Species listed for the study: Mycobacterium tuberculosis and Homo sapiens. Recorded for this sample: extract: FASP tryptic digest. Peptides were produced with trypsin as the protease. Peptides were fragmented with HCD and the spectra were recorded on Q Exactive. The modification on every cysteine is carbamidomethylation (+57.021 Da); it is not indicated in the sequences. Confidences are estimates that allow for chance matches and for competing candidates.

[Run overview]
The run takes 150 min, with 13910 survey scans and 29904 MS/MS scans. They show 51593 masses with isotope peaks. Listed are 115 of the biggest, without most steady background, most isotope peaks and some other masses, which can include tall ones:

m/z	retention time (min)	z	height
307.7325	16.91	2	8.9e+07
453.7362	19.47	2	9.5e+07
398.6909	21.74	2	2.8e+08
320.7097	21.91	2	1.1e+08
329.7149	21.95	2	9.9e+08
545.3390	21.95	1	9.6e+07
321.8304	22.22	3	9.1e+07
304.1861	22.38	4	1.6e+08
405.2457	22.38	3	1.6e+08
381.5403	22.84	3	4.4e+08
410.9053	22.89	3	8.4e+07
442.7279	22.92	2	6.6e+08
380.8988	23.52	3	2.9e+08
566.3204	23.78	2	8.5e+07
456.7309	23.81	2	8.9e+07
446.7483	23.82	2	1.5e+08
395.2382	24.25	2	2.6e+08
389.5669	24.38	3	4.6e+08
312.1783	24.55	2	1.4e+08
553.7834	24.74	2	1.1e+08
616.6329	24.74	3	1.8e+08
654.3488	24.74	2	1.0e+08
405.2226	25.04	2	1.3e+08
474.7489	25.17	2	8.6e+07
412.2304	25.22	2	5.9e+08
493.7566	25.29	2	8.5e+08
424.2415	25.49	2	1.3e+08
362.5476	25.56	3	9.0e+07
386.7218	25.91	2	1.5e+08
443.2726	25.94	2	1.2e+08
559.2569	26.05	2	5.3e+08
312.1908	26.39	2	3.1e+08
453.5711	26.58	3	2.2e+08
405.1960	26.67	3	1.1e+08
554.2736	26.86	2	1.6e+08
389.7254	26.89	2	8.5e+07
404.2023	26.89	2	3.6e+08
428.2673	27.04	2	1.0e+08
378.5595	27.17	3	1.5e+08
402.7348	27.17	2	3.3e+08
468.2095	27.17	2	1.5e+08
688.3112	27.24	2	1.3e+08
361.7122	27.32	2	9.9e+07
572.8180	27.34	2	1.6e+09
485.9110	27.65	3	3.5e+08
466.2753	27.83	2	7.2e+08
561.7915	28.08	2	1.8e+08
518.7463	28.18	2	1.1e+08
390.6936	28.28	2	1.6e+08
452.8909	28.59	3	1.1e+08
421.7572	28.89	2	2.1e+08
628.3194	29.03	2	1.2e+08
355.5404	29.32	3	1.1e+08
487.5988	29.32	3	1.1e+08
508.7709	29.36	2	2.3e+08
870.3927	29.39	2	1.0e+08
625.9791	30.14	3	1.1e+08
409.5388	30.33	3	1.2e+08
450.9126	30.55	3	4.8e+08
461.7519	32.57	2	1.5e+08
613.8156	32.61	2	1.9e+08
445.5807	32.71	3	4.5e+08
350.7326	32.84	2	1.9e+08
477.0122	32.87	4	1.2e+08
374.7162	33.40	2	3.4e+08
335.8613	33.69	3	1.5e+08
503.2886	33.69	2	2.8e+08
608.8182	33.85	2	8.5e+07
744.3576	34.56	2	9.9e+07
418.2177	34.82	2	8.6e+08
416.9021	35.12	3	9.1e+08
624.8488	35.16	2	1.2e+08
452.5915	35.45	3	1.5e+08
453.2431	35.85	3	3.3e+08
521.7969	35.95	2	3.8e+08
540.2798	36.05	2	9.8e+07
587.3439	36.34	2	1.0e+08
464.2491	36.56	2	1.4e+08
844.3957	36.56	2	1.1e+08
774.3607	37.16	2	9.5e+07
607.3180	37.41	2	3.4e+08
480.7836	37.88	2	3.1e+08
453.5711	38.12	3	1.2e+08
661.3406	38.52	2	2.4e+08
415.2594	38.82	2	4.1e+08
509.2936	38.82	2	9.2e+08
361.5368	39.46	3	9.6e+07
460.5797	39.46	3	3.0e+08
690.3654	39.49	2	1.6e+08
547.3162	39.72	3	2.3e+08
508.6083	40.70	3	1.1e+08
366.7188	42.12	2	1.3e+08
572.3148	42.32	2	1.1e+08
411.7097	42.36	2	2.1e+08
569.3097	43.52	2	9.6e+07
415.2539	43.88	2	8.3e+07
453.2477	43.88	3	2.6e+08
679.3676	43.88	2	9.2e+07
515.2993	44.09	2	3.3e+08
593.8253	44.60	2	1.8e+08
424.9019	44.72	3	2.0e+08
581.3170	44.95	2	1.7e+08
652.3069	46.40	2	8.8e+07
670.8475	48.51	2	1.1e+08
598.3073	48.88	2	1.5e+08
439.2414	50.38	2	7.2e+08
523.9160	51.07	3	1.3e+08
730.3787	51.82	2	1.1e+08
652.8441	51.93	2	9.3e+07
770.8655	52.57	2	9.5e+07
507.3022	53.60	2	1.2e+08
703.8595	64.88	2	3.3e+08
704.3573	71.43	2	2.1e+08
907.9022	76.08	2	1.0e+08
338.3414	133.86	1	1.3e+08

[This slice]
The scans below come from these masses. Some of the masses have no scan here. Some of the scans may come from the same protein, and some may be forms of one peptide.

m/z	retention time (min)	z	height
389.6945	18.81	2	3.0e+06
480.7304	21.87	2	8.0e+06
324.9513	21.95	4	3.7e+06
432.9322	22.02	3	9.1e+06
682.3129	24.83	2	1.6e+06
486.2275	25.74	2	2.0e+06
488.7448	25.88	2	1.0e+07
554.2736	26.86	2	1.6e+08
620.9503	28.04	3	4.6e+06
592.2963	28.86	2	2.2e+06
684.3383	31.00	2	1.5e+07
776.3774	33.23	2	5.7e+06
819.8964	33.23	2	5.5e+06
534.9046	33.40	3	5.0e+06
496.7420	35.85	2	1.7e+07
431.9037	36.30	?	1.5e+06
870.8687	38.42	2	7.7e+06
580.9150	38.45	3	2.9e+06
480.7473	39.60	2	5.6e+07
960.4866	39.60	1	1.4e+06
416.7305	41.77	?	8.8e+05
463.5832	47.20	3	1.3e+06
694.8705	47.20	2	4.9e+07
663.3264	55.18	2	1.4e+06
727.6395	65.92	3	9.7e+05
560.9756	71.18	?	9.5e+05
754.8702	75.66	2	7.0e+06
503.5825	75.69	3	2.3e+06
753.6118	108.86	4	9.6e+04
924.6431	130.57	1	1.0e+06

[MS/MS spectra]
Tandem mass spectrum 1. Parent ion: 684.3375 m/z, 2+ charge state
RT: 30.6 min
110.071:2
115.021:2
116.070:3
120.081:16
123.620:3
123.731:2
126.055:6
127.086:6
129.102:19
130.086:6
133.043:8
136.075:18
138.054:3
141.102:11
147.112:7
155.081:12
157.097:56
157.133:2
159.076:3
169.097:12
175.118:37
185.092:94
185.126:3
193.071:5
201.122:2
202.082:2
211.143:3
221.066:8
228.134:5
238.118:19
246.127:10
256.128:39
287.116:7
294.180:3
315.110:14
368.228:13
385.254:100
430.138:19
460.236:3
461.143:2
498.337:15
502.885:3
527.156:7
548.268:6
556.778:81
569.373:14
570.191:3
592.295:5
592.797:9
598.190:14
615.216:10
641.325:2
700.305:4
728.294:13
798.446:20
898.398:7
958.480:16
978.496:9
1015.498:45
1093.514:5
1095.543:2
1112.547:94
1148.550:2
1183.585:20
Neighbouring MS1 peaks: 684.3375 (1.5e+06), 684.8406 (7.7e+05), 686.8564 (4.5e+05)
Assignments: 127.086 = int PG-CO, 133.043 = immonium C(cam), 141.102 = int PA-CO, 155.081 = int PG, 157.097 = a2, 157.133 = int AI-CO, 169.097 = int PA, 175.118 = y1, 185.092 = b2, 185.126 = int AI, 211.143 = int IP, 228.134 = a3, 238.118 = b3-H2O, 256.128 = b3, 315.110 = int PGC, 368.228 = y3-NH3, 385.254 = y3, 430.138 = int PGCD, 461.143 = int CDNA, 498.337 = y4, 548.268 = y10-NH3²⁺, 556.778 = y10²⁺, 569.373 = y5, 592.295 = y11²⁺, 615.216 = int PGCDNA, 798.446 = y7, 958.480 = y8, 1015.498 = y9, 1112.547 = y10, 1183.585 = y11
Leading candidate: SPAPGCDNAIPLR
Confidence in the match: high, 99%
Other possibilities: none found
Protein: Mucin-5B (MUC5B, Q9HC84)

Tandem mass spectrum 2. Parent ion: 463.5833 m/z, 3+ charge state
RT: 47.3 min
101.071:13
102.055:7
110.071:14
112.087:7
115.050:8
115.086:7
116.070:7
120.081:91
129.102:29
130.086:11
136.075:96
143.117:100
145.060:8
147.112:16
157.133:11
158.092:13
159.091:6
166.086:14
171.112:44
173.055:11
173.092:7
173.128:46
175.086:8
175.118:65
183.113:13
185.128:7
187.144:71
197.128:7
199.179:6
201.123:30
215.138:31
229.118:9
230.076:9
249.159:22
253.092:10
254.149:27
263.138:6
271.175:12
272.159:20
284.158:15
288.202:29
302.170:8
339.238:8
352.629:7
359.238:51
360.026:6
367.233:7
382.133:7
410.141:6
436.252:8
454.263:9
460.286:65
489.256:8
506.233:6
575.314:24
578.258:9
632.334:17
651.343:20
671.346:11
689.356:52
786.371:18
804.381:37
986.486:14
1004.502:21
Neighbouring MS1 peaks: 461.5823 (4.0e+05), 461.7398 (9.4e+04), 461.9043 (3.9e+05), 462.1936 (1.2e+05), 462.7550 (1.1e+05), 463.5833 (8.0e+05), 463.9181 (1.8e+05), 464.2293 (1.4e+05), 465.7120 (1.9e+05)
Assignments: 112.087 = immonium R-NH3, 115.050 = int GG, 143.117 = a2, 145.060 = int DG-CO, 157.133 = int AI-CO, 158.092 = y1-NH3, 171.112 = b2, 173.055 = int DG, 173.092 = int TA, 173.128 = int VT-CO, 175.118 = y1, 183.113 = int VT-H2O, 185.128 = int AI, 187.144 = int TL-CO, 197.128 = int TL-H2O, 201.123 = int VT, 215.138 = int TL, 229.118 = int LD, 230.076 = int DGG, 254.149 = b3-H2O, 271.175 = y2-NH3, 272.159 = b3, 284.158 = int TLS-H2O, 288.202 = y2, 302.170 = int TLS, 359.238 = y3, 367.233 = b4-H2O, 454.263 = b5-H2O, 460.286 = y4, 575.314 = y5, 632.334 = y6, 671.346 = y7-H2O, 689.356 = y7, 786.371 = y8-H2O, 804.381 = y8, 986.486 = y10-H2O, 1004.502 = y10
Leading candidate: AVTLSLDGGDTAIR
Confidence in the match: high, 99%
Other possibilities: none found
Protein: Mucin-5B (MUC5B, Q9HC84)

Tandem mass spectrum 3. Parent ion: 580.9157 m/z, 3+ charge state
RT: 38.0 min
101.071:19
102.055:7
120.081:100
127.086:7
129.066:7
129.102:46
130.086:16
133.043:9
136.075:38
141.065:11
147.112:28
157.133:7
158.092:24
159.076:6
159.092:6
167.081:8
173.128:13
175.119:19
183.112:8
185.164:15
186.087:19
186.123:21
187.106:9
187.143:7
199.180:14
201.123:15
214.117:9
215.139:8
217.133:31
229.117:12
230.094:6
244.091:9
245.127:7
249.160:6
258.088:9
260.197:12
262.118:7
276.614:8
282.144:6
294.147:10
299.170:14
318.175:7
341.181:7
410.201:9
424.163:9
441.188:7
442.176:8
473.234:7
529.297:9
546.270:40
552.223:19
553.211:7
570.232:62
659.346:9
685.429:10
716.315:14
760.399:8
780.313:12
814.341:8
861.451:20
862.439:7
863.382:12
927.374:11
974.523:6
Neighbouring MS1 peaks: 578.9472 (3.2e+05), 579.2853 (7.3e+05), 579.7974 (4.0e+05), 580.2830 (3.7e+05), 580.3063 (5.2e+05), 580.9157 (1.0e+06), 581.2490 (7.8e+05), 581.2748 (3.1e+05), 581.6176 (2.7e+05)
Assignments: 101.071 = immonium Q, 102.055 = immonium E, 120.081 = immonium F, 129.102 = y1-H2O, 130.086 = y1-NH3, 133.043 = a1, 147.112 = y1, 230.094 = a2, 258.088 = b2, 282.144 = int PPS, 294.147 = y2, 410.201 = int PPSQ, 424.163 = b4-H2O, 442.176 = b4, 473.234 = y4-CH4SO, 552.223 = b5-H2O, 553.211 = b5-NH3, 570.232 = b5, 716.315 = y6-CH4SO, 780.313 = y6, 814.341 = b7, 863.382 = y7-CH4SO, 927.374 = y7
Leading candidate: CPPSQPFFNEDQM(+15.99)K
Confidence in the match: high, 99%
Other possibilities: none found
Protein: Mucin-5B (MUC5B, Q9HC84)

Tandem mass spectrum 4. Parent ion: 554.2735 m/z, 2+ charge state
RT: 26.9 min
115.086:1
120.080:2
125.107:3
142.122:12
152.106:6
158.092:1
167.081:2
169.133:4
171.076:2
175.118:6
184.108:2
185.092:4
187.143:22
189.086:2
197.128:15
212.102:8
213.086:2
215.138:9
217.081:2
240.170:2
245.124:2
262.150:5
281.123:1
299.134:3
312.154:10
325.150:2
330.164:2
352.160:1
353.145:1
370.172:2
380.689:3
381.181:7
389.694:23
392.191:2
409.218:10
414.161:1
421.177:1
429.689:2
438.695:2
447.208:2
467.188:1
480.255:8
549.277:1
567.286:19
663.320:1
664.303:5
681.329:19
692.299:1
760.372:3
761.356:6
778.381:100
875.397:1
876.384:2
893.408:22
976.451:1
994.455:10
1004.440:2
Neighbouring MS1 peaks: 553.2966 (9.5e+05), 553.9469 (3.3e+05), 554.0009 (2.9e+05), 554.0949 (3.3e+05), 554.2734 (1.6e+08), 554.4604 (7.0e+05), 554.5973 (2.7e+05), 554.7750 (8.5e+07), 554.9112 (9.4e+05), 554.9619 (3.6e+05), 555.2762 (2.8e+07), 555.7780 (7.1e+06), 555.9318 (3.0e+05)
Assignments: 120.080 = immonium F, 158.092 = y1-NH3, 175.118 = y1, 184.108 = int PN-CO, 185.092 = int DP-CO, 187.143 = a2, 189.086 = int TD-CO, 197.128 = b2-H2O, 212.102 = int PN, 213.086 = int DP, 215.138 = b2, 217.081 = int TD, 245.124 = y2-NH3, 262.150 = y2, 281.123 = int PNS-H2O, 299.134 = int PNS, 312.154 = b3-H2O, 330.164 = b3, 370.172 = int PNSA, 380.689 = y7-H2O²⁺, 381.181 = y7-NH3²⁺, 389.694 = y7²⁺, 392.191 = y3-NH3, 409.218 = y3, 414.161 = int DPNS, 438.695 = y8-NH3²⁺, 447.208 = y8²⁺, 480.255 = y4, 549.277 = y5-H2O, 567.286 = y5, 663.320 = y6-H2O, 664.303 = y6-NH3, 681.329 = y6, 760.372 = y7-H2O, 761.356 = y7-NH3, 778.381 = y7, 875.397 = y8-H2O, 876.384 = y8-NH3, 893.408 = y8, 976.451 = y9-H2O, 994.455 = y9
Leading candidate: LTDPNSAFSR
Confidence in the match: high, 99%
Other possibilities: none found
Protein: Mucin-5B (MUC5B, Q9HC84)

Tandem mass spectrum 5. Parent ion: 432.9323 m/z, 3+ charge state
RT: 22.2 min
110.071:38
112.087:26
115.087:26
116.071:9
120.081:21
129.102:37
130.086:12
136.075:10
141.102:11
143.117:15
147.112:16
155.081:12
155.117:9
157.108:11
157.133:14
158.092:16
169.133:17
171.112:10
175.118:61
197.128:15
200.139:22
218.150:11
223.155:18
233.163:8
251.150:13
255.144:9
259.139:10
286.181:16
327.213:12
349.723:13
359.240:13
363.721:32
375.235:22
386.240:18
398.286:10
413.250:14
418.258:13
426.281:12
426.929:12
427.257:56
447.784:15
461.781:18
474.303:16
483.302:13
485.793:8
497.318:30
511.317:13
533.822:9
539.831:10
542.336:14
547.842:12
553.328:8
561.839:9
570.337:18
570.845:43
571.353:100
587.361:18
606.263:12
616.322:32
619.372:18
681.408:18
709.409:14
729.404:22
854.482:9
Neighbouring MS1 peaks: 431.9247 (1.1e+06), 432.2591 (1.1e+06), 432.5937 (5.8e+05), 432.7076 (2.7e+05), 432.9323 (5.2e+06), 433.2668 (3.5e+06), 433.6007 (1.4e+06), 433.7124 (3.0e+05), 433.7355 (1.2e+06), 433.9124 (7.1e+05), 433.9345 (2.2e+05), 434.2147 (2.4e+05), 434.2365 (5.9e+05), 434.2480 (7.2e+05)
Assignments: 112.087 = immonium R-NH3, 143.117 = int GL-CO, 157.108 = y1-H2O, 158.092 = y1-NH3, 169.133 = int PV-CO, 171.112 = int GL, 175.118 = y1, 197.128 = int PV, 259.139 = y2-NH3, 286.181 = y5²⁺, 327.213 = b3, 363.721 = b7²⁺, 375.235 = y3, 398.286 = a4, 426.281 = b4, 426.929 = precursor-H2O³⁺, 427.257 = precursor-NH3³⁺, 461.781 = b9²⁺, 474.303 = y4, 483.302 = b5, 485.793 = y9²⁺, 511.317 = b10²⁺, 533.822 = y10-NH3²⁺, 542.336 = y10²⁺, 553.328 = b11-NH3²⁺, 561.839 = b11²⁺, 570.337 = b6, 570.845 = y11²⁺, 571.353 = y5, 709.409 = b7-NH3, 854.482 = y8-NH3
Leading candidate: RGLVGSRPVVTR
Confidence in the match: high, 99%
Other possibilities: none found
Protein: Mucin-5B (MUC5B, Q9HC84)

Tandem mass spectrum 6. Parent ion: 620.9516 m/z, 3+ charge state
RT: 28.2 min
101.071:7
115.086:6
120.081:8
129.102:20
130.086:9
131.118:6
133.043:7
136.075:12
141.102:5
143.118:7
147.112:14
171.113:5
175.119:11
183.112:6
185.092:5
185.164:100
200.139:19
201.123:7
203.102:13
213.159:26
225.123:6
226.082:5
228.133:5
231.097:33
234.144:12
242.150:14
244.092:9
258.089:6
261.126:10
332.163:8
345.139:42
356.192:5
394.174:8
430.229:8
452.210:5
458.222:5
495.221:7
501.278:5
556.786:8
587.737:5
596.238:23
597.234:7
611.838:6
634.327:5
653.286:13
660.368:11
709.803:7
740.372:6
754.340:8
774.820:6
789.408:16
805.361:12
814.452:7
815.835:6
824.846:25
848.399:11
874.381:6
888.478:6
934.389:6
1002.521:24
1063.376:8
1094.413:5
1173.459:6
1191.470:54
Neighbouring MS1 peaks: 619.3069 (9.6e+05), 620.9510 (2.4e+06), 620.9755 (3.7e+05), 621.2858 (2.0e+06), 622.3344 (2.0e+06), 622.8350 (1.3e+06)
Assignments: -
Leading candidate: not identified

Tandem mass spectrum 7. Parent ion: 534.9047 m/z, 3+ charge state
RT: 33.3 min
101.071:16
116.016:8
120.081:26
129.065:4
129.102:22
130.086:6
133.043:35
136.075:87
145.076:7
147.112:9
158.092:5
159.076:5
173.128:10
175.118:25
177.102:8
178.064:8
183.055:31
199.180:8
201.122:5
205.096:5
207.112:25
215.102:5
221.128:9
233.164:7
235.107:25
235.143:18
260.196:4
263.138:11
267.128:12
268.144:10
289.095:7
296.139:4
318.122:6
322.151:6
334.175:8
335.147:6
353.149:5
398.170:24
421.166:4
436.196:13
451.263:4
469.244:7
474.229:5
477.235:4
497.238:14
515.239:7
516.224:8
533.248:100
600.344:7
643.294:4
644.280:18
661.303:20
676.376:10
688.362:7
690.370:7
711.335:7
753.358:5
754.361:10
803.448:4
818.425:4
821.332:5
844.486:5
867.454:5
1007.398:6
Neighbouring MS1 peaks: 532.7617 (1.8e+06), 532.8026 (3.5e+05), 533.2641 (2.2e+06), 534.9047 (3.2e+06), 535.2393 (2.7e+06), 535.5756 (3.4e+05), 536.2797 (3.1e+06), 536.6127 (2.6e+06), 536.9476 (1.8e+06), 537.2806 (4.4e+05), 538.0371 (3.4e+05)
Assignments: 101.071 = immonium Q, 133.043 = immonium C(cam), 136.075 = immonium Y, 158.092 = y1-NH3, 175.118 = y1, 207.112 = a2, 215.102 = int VD, 235.107 = b2, 235.143 = int YV-CO, 263.138 = int YV, 267.128 = y4²⁺, 289.095 = int CQ, 318.122 = y2-NH3, 322.151 = y5-H2O²⁺, 334.175 = int AYV, 335.147 = y2, 398.170 = b3, 436.196 = y3, 469.244 = a4, 477.235 = int YVVD, 497.238 = b4, 515.239 = y4-H2O, 516.224 = y4-NH3, 533.248 = y4, 643.294 = y5-H2O, 644.280 = y5-NH3, 661.303 = y5, 711.335 = b6, 821.332 = y6, 1007.398 = y8
Leading candidate: YAYVVDACQPTCR
Confidence in the match: high, 99%
Other possibilities: none found
Protein: Mucin-5B (MUC5B, Q9HC84)

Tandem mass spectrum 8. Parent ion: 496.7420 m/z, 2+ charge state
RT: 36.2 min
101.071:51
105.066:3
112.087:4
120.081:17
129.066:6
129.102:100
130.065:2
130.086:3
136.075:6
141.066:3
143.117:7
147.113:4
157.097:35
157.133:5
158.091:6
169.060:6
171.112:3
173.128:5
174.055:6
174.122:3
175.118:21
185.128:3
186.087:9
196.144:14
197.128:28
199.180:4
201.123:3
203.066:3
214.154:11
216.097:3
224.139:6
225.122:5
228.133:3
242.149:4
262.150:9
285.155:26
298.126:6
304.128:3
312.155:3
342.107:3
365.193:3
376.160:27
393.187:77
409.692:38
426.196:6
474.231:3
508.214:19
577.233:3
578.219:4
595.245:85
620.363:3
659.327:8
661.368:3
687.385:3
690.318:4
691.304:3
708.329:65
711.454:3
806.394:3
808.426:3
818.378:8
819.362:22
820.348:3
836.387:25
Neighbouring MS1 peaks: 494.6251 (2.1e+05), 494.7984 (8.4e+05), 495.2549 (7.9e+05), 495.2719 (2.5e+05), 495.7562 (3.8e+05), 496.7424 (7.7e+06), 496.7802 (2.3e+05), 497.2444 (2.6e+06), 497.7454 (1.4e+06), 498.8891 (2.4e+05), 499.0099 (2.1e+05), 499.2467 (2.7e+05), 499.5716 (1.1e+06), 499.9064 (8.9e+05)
Assignments: 101.071 = immonium Q, 112.087 = immonium R-NH3, 129.102 = a2, 157.097 = b2, 158.091 = y1-NH3, 173.128 = int LS-CO, 175.118 = y1, 201.123 = int LS, 203.066 = int SD, 214.154 = int QL-CO, 228.133 = int VQ, 242.149 = int QL, 285.155 = b3, 298.126 = y4²⁺, 376.160 = y2-NH3, 393.187 = y2, 409.692 = y6-H2O²⁺, 508.214 = y3, 577.233 = y4-H2O, 578.219 = y4-NH3, 595.245 = y4, 690.318 = y5-H2O, 691.304 = y5-NH3, 708.329 = y5, 819.362 = y6-NH3, 836.387 = y6
Leading candidate: GVQLSDW(+31.99)R
Confidence in the match: fairly high, 90%
Other possibilities: none found
Protein: Mucin-5B (MUC5B, Q9HC84)

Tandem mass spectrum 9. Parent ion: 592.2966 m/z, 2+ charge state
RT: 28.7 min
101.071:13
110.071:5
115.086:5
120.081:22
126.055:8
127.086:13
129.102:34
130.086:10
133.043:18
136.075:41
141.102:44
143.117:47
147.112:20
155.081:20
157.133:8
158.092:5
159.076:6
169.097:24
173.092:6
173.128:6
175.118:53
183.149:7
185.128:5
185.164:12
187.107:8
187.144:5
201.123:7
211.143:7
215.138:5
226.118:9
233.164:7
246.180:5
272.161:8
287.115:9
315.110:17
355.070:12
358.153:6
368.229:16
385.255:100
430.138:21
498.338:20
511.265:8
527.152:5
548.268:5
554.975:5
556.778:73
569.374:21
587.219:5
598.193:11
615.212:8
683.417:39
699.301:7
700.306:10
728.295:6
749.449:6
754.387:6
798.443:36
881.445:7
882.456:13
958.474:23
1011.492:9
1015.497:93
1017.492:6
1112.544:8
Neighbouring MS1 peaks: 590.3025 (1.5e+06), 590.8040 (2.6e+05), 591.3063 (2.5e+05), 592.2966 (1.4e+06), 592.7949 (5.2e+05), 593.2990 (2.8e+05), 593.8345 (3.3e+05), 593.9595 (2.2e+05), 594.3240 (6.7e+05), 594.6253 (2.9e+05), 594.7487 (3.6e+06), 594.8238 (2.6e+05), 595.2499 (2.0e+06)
Compared with scan 1, this peptide measures about 184.08 Da lighter. The peaks in common include scan 1's y3, y4, y5, y7, y8, y9, y10 and y10²⁺.
Assignments: 127.086 = int PG-CO, 133.043 = immonium C(cam), 141.102 = a2, 155.081 = int PG, 157.133 = int AI-CO, 158.092 = y1-NH3, 169.097 = b2, 175.118 = y1, 183.149 = int IP-CO, 185.128 = int AI, 211.143 = int IP, 226.118 = b3, 315.110 = int PGC, 368.229 = y3-NH3, 385.255 = y3, 430.138 = int PGCD, 498.338 = y4, 548.268 = y10-NH3²⁺, 556.778 = y10²⁺, 569.374 = y5, 587.219 = a6, 598.193 = b6-NH3, 615.212 = b6, 683.417 = y6, 798.443 = y7, 958.474 = y8, 1015.497 = y9, 1112.544 = y10
Leading candidate: APGCDNAIPLR
Confidence in the match: high, 99%
Other possibilities: none found
Protein: Mucin-5B (MUC5B, Q9HC84)

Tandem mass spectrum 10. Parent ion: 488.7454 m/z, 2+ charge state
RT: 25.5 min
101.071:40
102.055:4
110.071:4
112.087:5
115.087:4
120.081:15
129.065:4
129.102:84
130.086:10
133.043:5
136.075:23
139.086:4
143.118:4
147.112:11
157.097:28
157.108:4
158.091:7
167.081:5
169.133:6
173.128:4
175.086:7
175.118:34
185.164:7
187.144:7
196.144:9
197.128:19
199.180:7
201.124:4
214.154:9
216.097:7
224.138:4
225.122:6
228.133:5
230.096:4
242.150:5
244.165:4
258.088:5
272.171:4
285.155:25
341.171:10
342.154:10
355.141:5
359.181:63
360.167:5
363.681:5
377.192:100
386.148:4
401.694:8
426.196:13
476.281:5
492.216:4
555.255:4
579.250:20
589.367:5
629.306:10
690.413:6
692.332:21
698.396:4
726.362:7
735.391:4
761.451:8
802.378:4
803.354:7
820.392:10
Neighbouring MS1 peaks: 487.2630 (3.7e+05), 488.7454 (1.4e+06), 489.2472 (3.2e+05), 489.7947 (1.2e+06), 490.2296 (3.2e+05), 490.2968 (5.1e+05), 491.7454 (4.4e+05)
Relative to scan 8, the neutral mass is about 15.99 Da lighter. Recurring here: that scan's b2, b3 and y1. Moved by the same mass: scan 8's y2 to 377.192, y3 to 492.216, y4 to 579.250, y5 to 692.332, y6 to 820.392.
Assignments: 101.071 = immonium Q, 112.087 = immonium R-NH3, 129.102 = a2, 139.086 = b2-H2O, 157.097 = b2, 157.108 = y1-H2O, 158.091 = y1-NH3, 173.128 = int LS-CO, 175.118 = y1, 201.124 = int LS, 214.154 = int QL-CO, 228.133 = int VQ, 242.150 = int QL, 285.155 = b3, 359.181 = y2-H2O, 360.167 = y2-NH3, 377.192 = y2, 401.694 = y6-H2O²⁺, 492.216 = y3, 579.250 = y4, 692.332 = y5, 820.392 = y6
Leading candidate: GVQLSDW(+15.99)R
Confidence in the match: fairly high, 90%
Other possibilities: none found
Protein: Mucin-5B (MUC5B, Q9HC84)

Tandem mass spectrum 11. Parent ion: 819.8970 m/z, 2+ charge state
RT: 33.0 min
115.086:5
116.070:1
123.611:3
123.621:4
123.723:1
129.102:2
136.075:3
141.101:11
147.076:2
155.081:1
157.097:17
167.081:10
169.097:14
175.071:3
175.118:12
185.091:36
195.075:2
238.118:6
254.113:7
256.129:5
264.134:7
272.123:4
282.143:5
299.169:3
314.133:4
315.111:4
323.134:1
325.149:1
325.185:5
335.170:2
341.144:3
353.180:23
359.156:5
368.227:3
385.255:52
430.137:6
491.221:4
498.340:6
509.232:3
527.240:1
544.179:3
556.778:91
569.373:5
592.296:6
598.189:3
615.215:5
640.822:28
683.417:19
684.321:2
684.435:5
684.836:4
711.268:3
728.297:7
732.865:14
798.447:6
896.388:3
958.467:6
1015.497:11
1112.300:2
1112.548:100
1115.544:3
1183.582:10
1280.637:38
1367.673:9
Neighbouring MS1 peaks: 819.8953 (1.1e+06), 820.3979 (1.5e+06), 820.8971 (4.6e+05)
Relative to scan 1, the neutral mass is about 271.12 Da heavier. Recurring here: scan 1's y5, y7, y8, y9, y10, y10²⁺, y11 and y11²⁺. Shifted by that mass: scan 1's b3 to 527.240 (b6 here).
Assignments: 141.101 = int PA-CO, 147.076 = a2, 155.081 = int PG, 157.097 = int SP-CO, 167.081 = int SP-H2O, 169.097 = int PA, 175.071 = b2, 175.118 = y1, 185.091 = int SP, 238.118 = int SPA-H2O, 254.113 = b3-H2O, 256.129 = int SPA, 264.134 = int PSP-H2O, 272.123 = b3, 282.143 = int PSP, 299.169 = int NAI, 315.111 = int PGC, 341.144 = b4-H2O, 353.180 = int PSPA, 359.156 = b4, 368.227 = y3-NH3, 385.255 = y3, 430.137 = int PGCD, 498.340 = y4, 509.232 = b6-H2O, 527.240 = b6, 544.179 = int PGCDN, 556.778 = y10²⁺, 569.373 = y5, 592.296 = y11²⁺, 615.215 = int PGCDNA, 640.822 = y12²⁺, 683.417 = y6, 732.865 = y14²⁺, 798.447 = y7, 958.467 = y8, 1015.497 = y9, 1112.548 = y10, 1183.582 = y11, 1280.637 = y12, 1367.673 = y13
Leading candidate: SSPSPAPGCDNAIPLR
Confidence in the match: high, 99%
Other possibilities: none found
Protein: Mucin-5B (MUC5B, Q9HC84)

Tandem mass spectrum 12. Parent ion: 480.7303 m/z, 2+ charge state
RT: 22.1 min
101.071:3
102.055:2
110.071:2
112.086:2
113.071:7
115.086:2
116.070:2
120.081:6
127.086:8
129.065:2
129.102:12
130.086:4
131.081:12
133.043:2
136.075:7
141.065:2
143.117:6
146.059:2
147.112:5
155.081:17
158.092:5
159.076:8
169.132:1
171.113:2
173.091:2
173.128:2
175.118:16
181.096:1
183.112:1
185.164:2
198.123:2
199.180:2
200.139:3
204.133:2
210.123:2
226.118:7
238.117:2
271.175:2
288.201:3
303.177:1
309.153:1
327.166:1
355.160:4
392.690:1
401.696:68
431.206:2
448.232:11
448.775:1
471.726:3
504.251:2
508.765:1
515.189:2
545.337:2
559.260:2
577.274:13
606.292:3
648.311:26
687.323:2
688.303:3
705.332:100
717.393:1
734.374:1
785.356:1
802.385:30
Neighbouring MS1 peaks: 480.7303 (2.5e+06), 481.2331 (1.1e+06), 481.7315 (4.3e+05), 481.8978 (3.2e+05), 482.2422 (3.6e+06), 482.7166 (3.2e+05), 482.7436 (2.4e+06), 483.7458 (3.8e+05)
Assignments: 101.071 = int GA-CO, 102.055 = immonium E, 112.086 = immonium R-NH3, 127.086 = int PG-CO, 129.065 = int GA, 131.081 = a2, 133.043 = immonium C(cam), 141.065 = b2-H2O, 155.081 = int PG, 158.092 = y1-NH3, 159.076 = b2, 175.118 = y1, 226.118 = int PGA, 238.117 = b3-H2O, 271.175 = y2-NH3, 288.201 = y2, 327.166 = int TPGA, 355.160 = int PGAE, 392.690 = y7-H2O²⁺, 401.696 = y7²⁺, 431.206 = y3-NH3, 448.232 = y3, 471.726 = precursor-H2O²⁺, 515.189 = int PGAEC, 559.260 = y4-H2O, 577.274 = y4, 648.311 = y5, 687.323 = y6-H2O, 688.303 = y6-NH3, 705.332 = y6, 785.356 = y7-NH3, 802.385 = y7
Leading candidate: GTPGAECLR
Confidence in the match: high, 99%
Other possibilities: none found
Protein: Mucin-5B (MUC5B, Q9HC84)

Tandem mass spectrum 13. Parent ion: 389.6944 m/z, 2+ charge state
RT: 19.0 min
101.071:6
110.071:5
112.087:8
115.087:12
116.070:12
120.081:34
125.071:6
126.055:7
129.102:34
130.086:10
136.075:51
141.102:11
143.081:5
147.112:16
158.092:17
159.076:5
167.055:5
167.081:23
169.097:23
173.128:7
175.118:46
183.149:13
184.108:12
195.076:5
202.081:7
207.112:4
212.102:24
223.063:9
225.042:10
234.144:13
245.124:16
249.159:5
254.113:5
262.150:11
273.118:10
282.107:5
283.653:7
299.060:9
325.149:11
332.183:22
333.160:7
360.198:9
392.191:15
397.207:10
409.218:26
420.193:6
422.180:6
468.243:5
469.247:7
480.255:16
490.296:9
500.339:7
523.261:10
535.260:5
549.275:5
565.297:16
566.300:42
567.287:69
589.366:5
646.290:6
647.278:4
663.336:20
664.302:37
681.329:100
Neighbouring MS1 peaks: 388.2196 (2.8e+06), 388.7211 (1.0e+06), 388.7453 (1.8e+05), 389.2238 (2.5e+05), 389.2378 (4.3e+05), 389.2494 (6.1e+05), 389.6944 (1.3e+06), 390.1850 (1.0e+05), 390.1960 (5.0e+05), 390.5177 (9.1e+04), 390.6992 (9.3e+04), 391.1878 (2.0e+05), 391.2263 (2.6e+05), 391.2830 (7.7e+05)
Against scan 4, the neutral mass is about 329.16 Da lighter. The peaks in common include that scan's y1, y2, y3, y4, y5 and y6.
Assignments: 112.087 = immonium R-NH3, 120.081 = immonium F, 158.092 = y1-NH3, 159.076 = int SA, 175.118 = y1, 184.108 = a2, 195.076 = b2-NH3, 202.081 = int NS, 212.102 = b2, 245.124 = y2-NH3, 262.150 = y2, 273.118 = int NSA, 282.107 = b3-NH3, 392.191 = y3-NH3, 409.218 = y3, 480.255 = y4, 549.275 = y5-H2O, 567.287 = y5, 664.302 = y6-NH3, 681.329 = y6
Leading candidate: PNSAFSR
Confidence in the match: high, 99%
Other possibilities: none found
Protein: Mucin-5B (MUC5B, Q9HC84)

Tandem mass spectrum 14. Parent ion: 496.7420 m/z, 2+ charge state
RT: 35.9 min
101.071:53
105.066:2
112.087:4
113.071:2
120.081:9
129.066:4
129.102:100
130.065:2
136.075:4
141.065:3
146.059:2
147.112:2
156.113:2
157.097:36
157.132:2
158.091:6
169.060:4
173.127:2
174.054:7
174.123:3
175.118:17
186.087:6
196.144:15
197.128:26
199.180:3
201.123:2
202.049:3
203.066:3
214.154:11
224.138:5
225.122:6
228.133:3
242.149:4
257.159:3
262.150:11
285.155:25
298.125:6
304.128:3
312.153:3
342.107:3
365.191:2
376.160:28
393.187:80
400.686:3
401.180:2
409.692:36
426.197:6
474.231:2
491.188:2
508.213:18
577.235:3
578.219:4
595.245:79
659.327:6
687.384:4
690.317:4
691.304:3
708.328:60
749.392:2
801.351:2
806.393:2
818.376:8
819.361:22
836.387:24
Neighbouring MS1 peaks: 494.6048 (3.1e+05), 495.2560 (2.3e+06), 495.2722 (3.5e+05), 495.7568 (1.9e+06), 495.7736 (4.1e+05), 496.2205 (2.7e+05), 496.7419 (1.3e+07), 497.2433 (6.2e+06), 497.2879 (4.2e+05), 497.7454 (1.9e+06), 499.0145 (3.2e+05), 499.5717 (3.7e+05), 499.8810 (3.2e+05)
Same precursor as scan 8 and at about the same time. Recurring here: that scan's b3, y1, y2, y3, y4, y4²⁺, y5 and y6.
Assignments: 101.071 = immonium Q, 112.087 = immonium R-NH3, 129.102 = a2, 157.097 = b2, 158.091 = y1-NH3, 173.127 = int LS-CO, 175.118 = y1, 201.123 = int LS, 203.066 = int SD, 214.154 = int QL-CO, 228.133 = int VQ, 242.149 = int QL, 257.159 = a3, 285.155 = b3, 298.125 = y4²⁺, 376.160 = y2-NH3, 393.187 = y2, 409.692 = y6-H2O²⁺, 491.188 = y3-NH3, 508.213 = y3, 577.235 = y4-H2O, 578.219 = y4-NH3, 595.245 = y4, 690.317 = y5-H2O, 691.304 = y5-NH3, 708.328 = y5, 819.361 = y6-NH3, 836.387 = y6
Leading candidate: GVQLSDW(+31.99)R
Confidence in the match: fairly high, 90%
Other possibilities: none found
Protein: Mucin-5B (MUC5B, Q9HC84)

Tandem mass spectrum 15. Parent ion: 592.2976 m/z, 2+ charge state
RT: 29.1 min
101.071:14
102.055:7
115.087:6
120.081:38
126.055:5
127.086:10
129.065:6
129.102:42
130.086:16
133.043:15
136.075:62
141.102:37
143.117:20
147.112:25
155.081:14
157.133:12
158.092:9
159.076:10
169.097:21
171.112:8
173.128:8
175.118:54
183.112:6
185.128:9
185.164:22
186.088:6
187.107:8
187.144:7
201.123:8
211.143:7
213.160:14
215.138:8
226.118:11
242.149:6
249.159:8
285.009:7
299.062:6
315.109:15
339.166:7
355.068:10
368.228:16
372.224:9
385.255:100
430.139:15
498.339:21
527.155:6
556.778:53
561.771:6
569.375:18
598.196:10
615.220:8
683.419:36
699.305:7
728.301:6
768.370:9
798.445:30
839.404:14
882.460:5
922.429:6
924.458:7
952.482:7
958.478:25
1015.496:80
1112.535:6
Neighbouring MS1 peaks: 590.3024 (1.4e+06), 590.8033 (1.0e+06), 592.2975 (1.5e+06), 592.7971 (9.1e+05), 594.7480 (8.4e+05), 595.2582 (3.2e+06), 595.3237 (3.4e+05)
The same precursor as scan 9 and at about the same time. The peaks in common include scan 9's y3, y4, y5, y6, y7, y8, y9 and y10²⁺.
Assignments: 127.086 = int PG-CO, 133.043 = immonium C(cam), 141.102 = a2, 155.081 = int PG, 157.133 = int AI-CO, 158.092 = y1-NH3, 169.097 = b2, 175.118 = y1, 185.128 = int AI, 186.088 = int NA, 211.143 = int IP, 226.118 = b3, 315.109 = int PGC, 368.228 = y3-NH3, 385.255 = y3, 430.139 = int PGCD, 498.339 = y4, 556.778 = y10²⁺, 569.375 = y5, 598.196 = b6-NH3, 615.220 = b6, 683.419 = y6, 798.445 = y7, 958.478 = y8, 1015.496 = y9
Leading candidate: APGCDNAIPLR
Confidence in the match: high, 99%
Other possibilities: none found
Protein: Mucin-5B (MUC5B, Q9HC84)

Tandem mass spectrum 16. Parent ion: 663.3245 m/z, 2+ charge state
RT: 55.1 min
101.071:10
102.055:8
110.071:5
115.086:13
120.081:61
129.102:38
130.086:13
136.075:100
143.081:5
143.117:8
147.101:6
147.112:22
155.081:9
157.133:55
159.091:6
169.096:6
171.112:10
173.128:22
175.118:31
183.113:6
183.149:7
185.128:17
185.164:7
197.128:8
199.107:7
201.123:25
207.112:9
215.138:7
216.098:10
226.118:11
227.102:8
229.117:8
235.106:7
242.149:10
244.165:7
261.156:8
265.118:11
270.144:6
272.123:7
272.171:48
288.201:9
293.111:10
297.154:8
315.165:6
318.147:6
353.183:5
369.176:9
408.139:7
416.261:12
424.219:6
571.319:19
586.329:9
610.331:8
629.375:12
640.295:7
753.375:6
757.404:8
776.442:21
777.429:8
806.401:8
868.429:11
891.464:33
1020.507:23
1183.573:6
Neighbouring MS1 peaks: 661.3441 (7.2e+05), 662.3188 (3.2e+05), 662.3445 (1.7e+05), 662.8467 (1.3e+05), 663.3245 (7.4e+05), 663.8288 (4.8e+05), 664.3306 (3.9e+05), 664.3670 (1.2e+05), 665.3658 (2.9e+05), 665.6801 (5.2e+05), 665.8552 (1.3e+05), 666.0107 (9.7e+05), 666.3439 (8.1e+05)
Assignments: 101.071 = immonium Q, 102.055 = immonium E, 115.086 = a2, 120.081 = immonium F, 136.075 = immonium Y, 143.081 = b2, 175.118 = y1, 288.201 = y2, 408.139 = int YED, 416.261 = y3, 629.375 = y5, 776.442 = y6, 891.464 = y7, 1020.507 = y8, 1183.573 = y9
Leading candidate: AAYEDFNVQLR
Confidence in the match: high, 99%
Other possibilities: none found
Protein: Mucin-5B (MUC5B, Q9HC84)

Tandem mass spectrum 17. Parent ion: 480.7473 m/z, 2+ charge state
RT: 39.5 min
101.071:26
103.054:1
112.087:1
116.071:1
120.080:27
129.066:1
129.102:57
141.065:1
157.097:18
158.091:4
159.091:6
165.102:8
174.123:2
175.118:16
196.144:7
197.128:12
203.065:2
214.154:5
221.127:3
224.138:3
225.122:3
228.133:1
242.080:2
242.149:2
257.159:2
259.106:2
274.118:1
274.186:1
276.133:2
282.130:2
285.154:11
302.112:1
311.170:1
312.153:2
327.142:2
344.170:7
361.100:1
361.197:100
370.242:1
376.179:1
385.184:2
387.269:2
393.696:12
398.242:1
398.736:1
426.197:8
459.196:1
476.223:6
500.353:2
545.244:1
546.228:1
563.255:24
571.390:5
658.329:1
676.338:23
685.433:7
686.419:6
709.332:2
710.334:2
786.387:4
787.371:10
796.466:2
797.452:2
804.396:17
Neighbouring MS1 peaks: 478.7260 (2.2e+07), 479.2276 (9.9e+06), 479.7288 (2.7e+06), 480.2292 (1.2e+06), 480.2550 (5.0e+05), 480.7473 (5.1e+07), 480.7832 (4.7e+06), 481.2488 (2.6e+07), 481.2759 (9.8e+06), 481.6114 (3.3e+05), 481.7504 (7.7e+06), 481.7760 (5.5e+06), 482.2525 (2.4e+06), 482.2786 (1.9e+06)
Against scan 10, the neutral mass is about 16.00 Da lighter. Shared peaks include scan 10's b2, b3 and y1. Shifted by that mass: that scan's y2 to 361.197, y3 to 476.223, y4 to 563.255, y5 to 676.338, y6 to 804.396.
Assignments: 101.071 = immonium Q, 112.087 = immonium R-NH3, 129.102 = a2, 157.097 = b2, 158.091 = y1-NH3, 159.091 = immonium W, 175.118 = y1, 203.065 = int SD, 214.154 = int QL-CO, 228.133 = int VQ, 242.149 = int QL, 257.159 = a3, 274.118 = int DW-CO, 282.130 = y4²⁺, 285.154 = b3, 302.112 = int DW, 344.170 = y2-NH3, 361.197 = y2, 370.242 = a4, 393.696 = y6-H2O²⁺, 398.242 = b4, 459.196 = y3-NH3, 476.223 = y3, 545.244 = y4-H2O, 546.228 = y4-NH3, 563.255 = y4, 658.329 = y5-H2O, 676.338 = y5, 787.371 = y6-NH3, 804.396 = y6
Leading candidate: GVQLSDWR
Confidence in the match: high, 99%
Other possibilities: none found
Protein: Mucin-5B (MUC5B, Q9HC84)

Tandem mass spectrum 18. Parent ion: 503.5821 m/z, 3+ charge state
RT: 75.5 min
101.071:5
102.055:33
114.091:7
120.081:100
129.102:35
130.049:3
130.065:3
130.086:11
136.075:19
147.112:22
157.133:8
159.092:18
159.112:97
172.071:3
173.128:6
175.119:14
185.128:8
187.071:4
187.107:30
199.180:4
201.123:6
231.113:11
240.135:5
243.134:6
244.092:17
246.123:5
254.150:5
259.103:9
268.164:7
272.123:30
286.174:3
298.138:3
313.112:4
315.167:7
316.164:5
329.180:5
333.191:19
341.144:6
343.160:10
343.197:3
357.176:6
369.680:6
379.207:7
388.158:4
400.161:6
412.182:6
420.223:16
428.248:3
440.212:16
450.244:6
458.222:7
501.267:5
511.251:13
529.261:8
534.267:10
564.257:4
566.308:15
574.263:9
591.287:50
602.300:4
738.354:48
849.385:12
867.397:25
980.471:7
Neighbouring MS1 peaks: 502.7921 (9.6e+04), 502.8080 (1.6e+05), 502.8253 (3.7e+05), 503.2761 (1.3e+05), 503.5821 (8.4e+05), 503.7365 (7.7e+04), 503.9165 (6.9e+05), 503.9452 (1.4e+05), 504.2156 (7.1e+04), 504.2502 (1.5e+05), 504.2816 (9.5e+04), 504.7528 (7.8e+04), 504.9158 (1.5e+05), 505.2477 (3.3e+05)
Assignments: 102.055 = immonium E, 120.081 = immonium F, 129.102 = y1-H2O, 130.086 = y1-NH3, 147.112 = y1, 157.133 = int AL-CO, 159.092 = immonium W, 159.112 = a2, 172.071 = int GN, 185.128 = int AL, 187.071 = int DA, 187.107 = b2, 243.134 = int LE, 244.092 = int GDA, 259.103 = int GNS, 268.164 = b3-H2O, 272.123 = int VGD, 286.174 = b3, 316.164 = y2-NH3, 333.191 = y2, 343.160 = int VGDA, 343.197 = b4, 357.176 = int GDAL, 369.680 = y6²⁺, 388.158 = int NSW, 420.223 = y3, 440.212 = b5-H2O, 458.222 = b5, 501.267 = a6, 511.251 = b6-H2O, 529.261 = b6, 534.267 = y4, 574.263 = y5-NH3, 591.287 = y5, 738.354 = y6, 849.385 = y7-H2O, 867.397 = y7, 980.471 = y8
Leading candidate: SVVGDALEFGNSWK
Confidence in the match: high, 99%
Other possibilities: none found
Protein: Mucin-5B (MUC5B, Q9HC84)

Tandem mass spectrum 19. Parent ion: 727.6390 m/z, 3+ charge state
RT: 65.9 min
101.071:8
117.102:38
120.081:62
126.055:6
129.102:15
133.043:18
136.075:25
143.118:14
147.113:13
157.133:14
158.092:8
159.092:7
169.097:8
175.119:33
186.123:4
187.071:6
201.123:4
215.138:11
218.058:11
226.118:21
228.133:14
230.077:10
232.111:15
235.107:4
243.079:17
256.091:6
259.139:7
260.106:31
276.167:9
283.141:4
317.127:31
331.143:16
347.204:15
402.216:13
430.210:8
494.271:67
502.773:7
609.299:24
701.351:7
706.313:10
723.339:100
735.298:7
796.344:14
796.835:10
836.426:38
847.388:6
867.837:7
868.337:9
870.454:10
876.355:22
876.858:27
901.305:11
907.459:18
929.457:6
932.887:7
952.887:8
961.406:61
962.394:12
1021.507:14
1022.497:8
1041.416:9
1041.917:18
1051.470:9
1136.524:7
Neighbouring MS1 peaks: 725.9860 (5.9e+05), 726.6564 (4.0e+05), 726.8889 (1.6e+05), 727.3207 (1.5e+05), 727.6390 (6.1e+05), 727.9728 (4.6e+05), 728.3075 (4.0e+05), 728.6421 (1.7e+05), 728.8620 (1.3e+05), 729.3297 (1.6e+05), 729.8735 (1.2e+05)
Assignments: 120.081 = immonium F, 133.043 = immonium C(cam), 158.092 = y1-NH3, 175.119 = y1, 218.058 = int CG, 228.133 = int IN, 230.077 = int DN, 232.111 = a2, 259.139 = y2-NH3, 260.106 = b2, 276.167 = y2, 317.127 = b3, 331.143 = int CGL, 347.204 = y3, 402.216 = a4, 430.210 = b4, 494.271 = y4, 609.299 = y5, 706.313 = y6-NH3, 723.339 = y6, 796.344 = y14²⁺, 836.426 = y7, 867.837 = y15-NH3²⁺, 868.337 = y15-NH3²⁺ 13C, 876.355 = y15²⁺, 876.858 = y15²⁺ 13C, 907.459 = y8, 932.887 = y16²⁺, 952.887 = y17-NH3²⁺, 961.406 = y17²⁺, 1021.507 = y9, 1041.416 = y18²⁺, 1041.917 = y18²⁺ 13C, 1136.524 = y10
Leading candidate: VCGLCGNFDDNAINDFATR + a sodium ion in place of a proton (+21.982 Da) (site open)
Confidence in the match: fairly high, 90%
Other possibilities: none found
Protein: Mucin-5B (MUC5B, Q9HC84)

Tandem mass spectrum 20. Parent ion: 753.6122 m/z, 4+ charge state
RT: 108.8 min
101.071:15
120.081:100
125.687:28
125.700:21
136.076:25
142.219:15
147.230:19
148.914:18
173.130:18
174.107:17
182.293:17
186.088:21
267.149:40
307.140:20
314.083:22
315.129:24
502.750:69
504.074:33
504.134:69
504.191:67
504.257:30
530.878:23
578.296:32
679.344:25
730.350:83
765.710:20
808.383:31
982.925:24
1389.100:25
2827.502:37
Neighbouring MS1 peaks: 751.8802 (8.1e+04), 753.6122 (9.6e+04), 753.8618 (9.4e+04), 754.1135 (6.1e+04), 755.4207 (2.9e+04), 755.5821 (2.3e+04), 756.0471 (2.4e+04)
Assignments: 101.071 = immonium Q, 136.076 = immonium Y, 307.140 = y2, 315.129 = b3, 578.296 = y5, 679.344 = y6, 808.383 = y7
Leading candidate: AENYPEVSIDQVGQVLTCSLETGLTCK
Confidence in the match: low, 60%
Other possibilities: something unlisted (low, 40%)
Protein: Mucin-5B (MUC5B, Q9HC84), if the peptide is right

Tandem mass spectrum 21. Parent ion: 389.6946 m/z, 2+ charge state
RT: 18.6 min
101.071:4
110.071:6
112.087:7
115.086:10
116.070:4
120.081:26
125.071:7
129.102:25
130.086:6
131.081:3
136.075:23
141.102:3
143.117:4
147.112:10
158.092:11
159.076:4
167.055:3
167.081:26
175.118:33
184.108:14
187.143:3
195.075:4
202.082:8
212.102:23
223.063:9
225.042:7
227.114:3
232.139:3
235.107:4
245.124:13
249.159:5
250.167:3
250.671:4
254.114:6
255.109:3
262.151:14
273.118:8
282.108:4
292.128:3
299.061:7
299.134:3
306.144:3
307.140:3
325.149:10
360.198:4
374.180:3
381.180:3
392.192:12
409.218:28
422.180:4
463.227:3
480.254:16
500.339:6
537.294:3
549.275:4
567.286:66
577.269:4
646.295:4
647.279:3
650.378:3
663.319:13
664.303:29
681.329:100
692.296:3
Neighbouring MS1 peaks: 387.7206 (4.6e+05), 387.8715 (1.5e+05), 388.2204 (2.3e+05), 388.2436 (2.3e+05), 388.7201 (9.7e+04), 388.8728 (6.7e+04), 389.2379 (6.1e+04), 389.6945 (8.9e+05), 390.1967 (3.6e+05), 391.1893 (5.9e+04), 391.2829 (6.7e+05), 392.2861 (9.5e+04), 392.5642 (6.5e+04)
The same precursor as scan 13 and at about the same time. The peaks in common include scan 13's b2, y1, y2, y3, y4, y5 and y6.
Assignments: 112.087 = immonium R-NH3, 120.081 = immonium F, 131.081 = int SA-CO, 158.092 = y1-NH3, 159.076 = int SA, 175.118 = y1, 184.108 = a2, 195.075 = b2-NH3, 202.082 = int NS, 212.102 = b2, 235.107 = int FS, 245.124 = y2-NH3, 255.109 = int NSA-H2O, 262.151 = y2, 273.118 = int NSA, 282.108 = b3-NH3, 299.134 = b3, 306.144 = int SAF, 381.180 = precursor-NH3²⁺, 392.192 = y3-NH3, 409.218 = y3, 463.227 = y4-NH3, 480.254 = y4, 549.275 = y5-H2O, 567.286 = y5, 663.319 = y6-H2O, 664.303 = y6-NH3, 681.329 = y6
Leading candidate: PNSAFSR
Confidence in the match: high, 99%
Other possibilities: none found
Protein: Mucin-5B (MUC5B, Q9HC84)

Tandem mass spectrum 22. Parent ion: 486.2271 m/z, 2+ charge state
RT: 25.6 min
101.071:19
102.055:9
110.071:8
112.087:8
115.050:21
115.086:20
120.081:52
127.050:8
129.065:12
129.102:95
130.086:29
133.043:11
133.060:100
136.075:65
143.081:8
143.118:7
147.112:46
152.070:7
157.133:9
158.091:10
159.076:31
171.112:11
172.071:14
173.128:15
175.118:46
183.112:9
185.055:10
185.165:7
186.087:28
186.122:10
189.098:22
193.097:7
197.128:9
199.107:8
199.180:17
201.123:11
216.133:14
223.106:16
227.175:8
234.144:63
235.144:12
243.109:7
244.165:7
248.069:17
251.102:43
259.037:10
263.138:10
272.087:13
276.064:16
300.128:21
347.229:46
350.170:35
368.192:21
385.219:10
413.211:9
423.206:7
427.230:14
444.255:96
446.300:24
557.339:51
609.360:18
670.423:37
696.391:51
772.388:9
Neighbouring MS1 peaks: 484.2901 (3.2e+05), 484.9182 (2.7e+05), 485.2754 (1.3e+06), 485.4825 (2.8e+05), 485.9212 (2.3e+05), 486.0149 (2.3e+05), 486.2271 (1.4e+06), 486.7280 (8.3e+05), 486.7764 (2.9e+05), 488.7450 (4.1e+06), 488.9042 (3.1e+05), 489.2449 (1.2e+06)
Assignments: 129.102 = y1-H2O, 130.086 = y1-NH3, 133.043 = immonium C(cam), 136.075 = immonium Y, 147.112 = y1, 216.133 = y2-H2O, 234.144 = y2, 248.069 = a2, 276.064 = b2, 347.229 = y3, 350.170 = int SYV, 446.300 = y4, 609.360 = y5, 696.391 = y6
Leading candidate: DCSYVLSK
Confidence in the match: high, 99%
Other possibilities: none found
Protein: Mucin-5B (MUC5B, Q9HC84)

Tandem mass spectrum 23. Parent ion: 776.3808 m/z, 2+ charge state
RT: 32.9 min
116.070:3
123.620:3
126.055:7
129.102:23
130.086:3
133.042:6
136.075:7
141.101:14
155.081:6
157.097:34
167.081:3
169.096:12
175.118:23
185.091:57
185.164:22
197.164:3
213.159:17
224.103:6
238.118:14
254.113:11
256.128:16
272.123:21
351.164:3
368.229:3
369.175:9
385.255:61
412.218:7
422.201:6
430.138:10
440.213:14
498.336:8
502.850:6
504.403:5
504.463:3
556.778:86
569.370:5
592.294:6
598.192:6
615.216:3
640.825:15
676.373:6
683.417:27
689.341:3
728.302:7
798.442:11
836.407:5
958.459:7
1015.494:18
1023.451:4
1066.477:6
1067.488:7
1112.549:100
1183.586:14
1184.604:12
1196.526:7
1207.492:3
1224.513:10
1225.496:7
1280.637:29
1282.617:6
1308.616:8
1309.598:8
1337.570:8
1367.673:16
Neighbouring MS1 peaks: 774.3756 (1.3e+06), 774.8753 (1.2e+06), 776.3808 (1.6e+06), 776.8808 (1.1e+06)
Against scan 11, the neutral mass is about 87.03 Da lighter. The two peak together, so the shorter may have broken off the longer in the ion source. The peaks in common include scan 11's y9, y10, y10²⁺, y11, y11²⁺, y12, y12²⁺ and y13. Shifted by that mass: that scan's b3 to 185.091 (b2 here), b4 to 272.123 (b3 here), b6 to 440.213 (b5 here).
Assignments: 133.042 = immonium C(cam), 141.101 = int PA-CO, 155.081 = int PG, 157.097 = a2, 167.081 = b2-H2O, 169.096 = int PA, 175.118 = y1, 185.091 = b2, 238.118 = int SPA-H2O, 254.113 = b3-H2O, 256.128 = int SPA, 272.123 = b3, 351.164 = b4-H2O, 368.229 = y3-NH3, 369.175 = b4, 385.255 = y3, 412.218 = a5, 422.201 = b5-H2O, 430.138 = int PGCD, 440.213 = b5, 498.336 = y4, 556.778 = y10²⁺, 569.370 = y5, 592.294 = y11²⁺, 615.216 = int PGCDNA, 640.825 = y12²⁺, 683.417 = y6, 798.442 = y7, 1015.494 = y9, 1112.549 = y10, 1183.586 = y11, 1280.637 = y12, 1367.673 = y13
Leading candidate: SPSPAPGCDNAIPLR
Confidence in the match: high, 99%
Other possibilities: none found
Protein: Mucin-5B (MUC5B, Q9HC84)

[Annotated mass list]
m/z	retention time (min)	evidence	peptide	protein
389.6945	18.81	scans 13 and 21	PNSAFSR	MUC5B
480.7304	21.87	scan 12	GTPGAECLR	MUC5B
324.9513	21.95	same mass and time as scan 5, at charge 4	RGLVGSRPVVTR	MUC5B
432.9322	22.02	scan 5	RGLVGSRPVVTR	MUC5B
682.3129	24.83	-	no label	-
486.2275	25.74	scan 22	DCSYVLSK	MUC5B
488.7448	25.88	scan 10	GVQLSDW(+15.99)R	MUC5B
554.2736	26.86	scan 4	LTDPNSAFSR	MUC5B
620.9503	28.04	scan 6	no label	-
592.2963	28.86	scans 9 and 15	APGCDNAIPLR	MUC5B
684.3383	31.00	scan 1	SPAPGCDNAIPLR	MUC5B
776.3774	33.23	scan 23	SPSPAPGCDNAIPLR	MUC5B
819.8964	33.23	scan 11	SSPSPAPGCDNAIPLR	MUC5B
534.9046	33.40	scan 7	YAYVVDACQPTCR	MUC5B
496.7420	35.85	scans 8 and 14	GVQLSDW(+31.99)R	MUC5B
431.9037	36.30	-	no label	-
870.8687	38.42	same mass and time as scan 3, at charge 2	CPPSQPFFNEDQM(+15.99)K	MUC5B
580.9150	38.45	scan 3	CPPSQPFFNEDQM(+15.99)K	MUC5B
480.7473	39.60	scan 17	GVQLSDWR	MUC5B
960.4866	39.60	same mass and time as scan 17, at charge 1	GVQLSDWR	MUC5B
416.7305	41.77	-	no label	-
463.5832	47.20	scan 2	AVTLSLDGGDTAIR	MUC5B
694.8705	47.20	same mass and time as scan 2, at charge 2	AVTLSLDGGDTAIR	MUC5B
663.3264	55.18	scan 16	AAYEDFNVQLR	MUC5B
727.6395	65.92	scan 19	VCGLCGNFDDNAINDFATR with a sodium ion in place of a proton (+21.982 Da); the site is not settled	MUC5B
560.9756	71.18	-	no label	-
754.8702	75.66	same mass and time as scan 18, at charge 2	SVVGDALEFGNSWK	MUC5B
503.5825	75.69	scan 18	SVVGDALEFGNSWK	MUC5B
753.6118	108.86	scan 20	AENYPEVSIDQVGQVLTCSLETGLTCK (uncertain)	MUC5B, if the peptide is right
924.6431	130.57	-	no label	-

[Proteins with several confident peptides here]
- Scans 1, 2, 3, 4, 5, 7, 8, 9, 10, 11, 12, 13, 14, 15, 16, 17, 18, 19, 21, 22 and 23: 16 peptides of Mucin-5B (MUC5B, Q9HC84). These scans cover residues 109-131, 446-453, 480-493, 625-634, 677-684, 701-713, 809-817, 1022-1040, 1043-1056, 1200-1213 and 4999-5014 of its 5762 residues. Scan 20 may belong here too.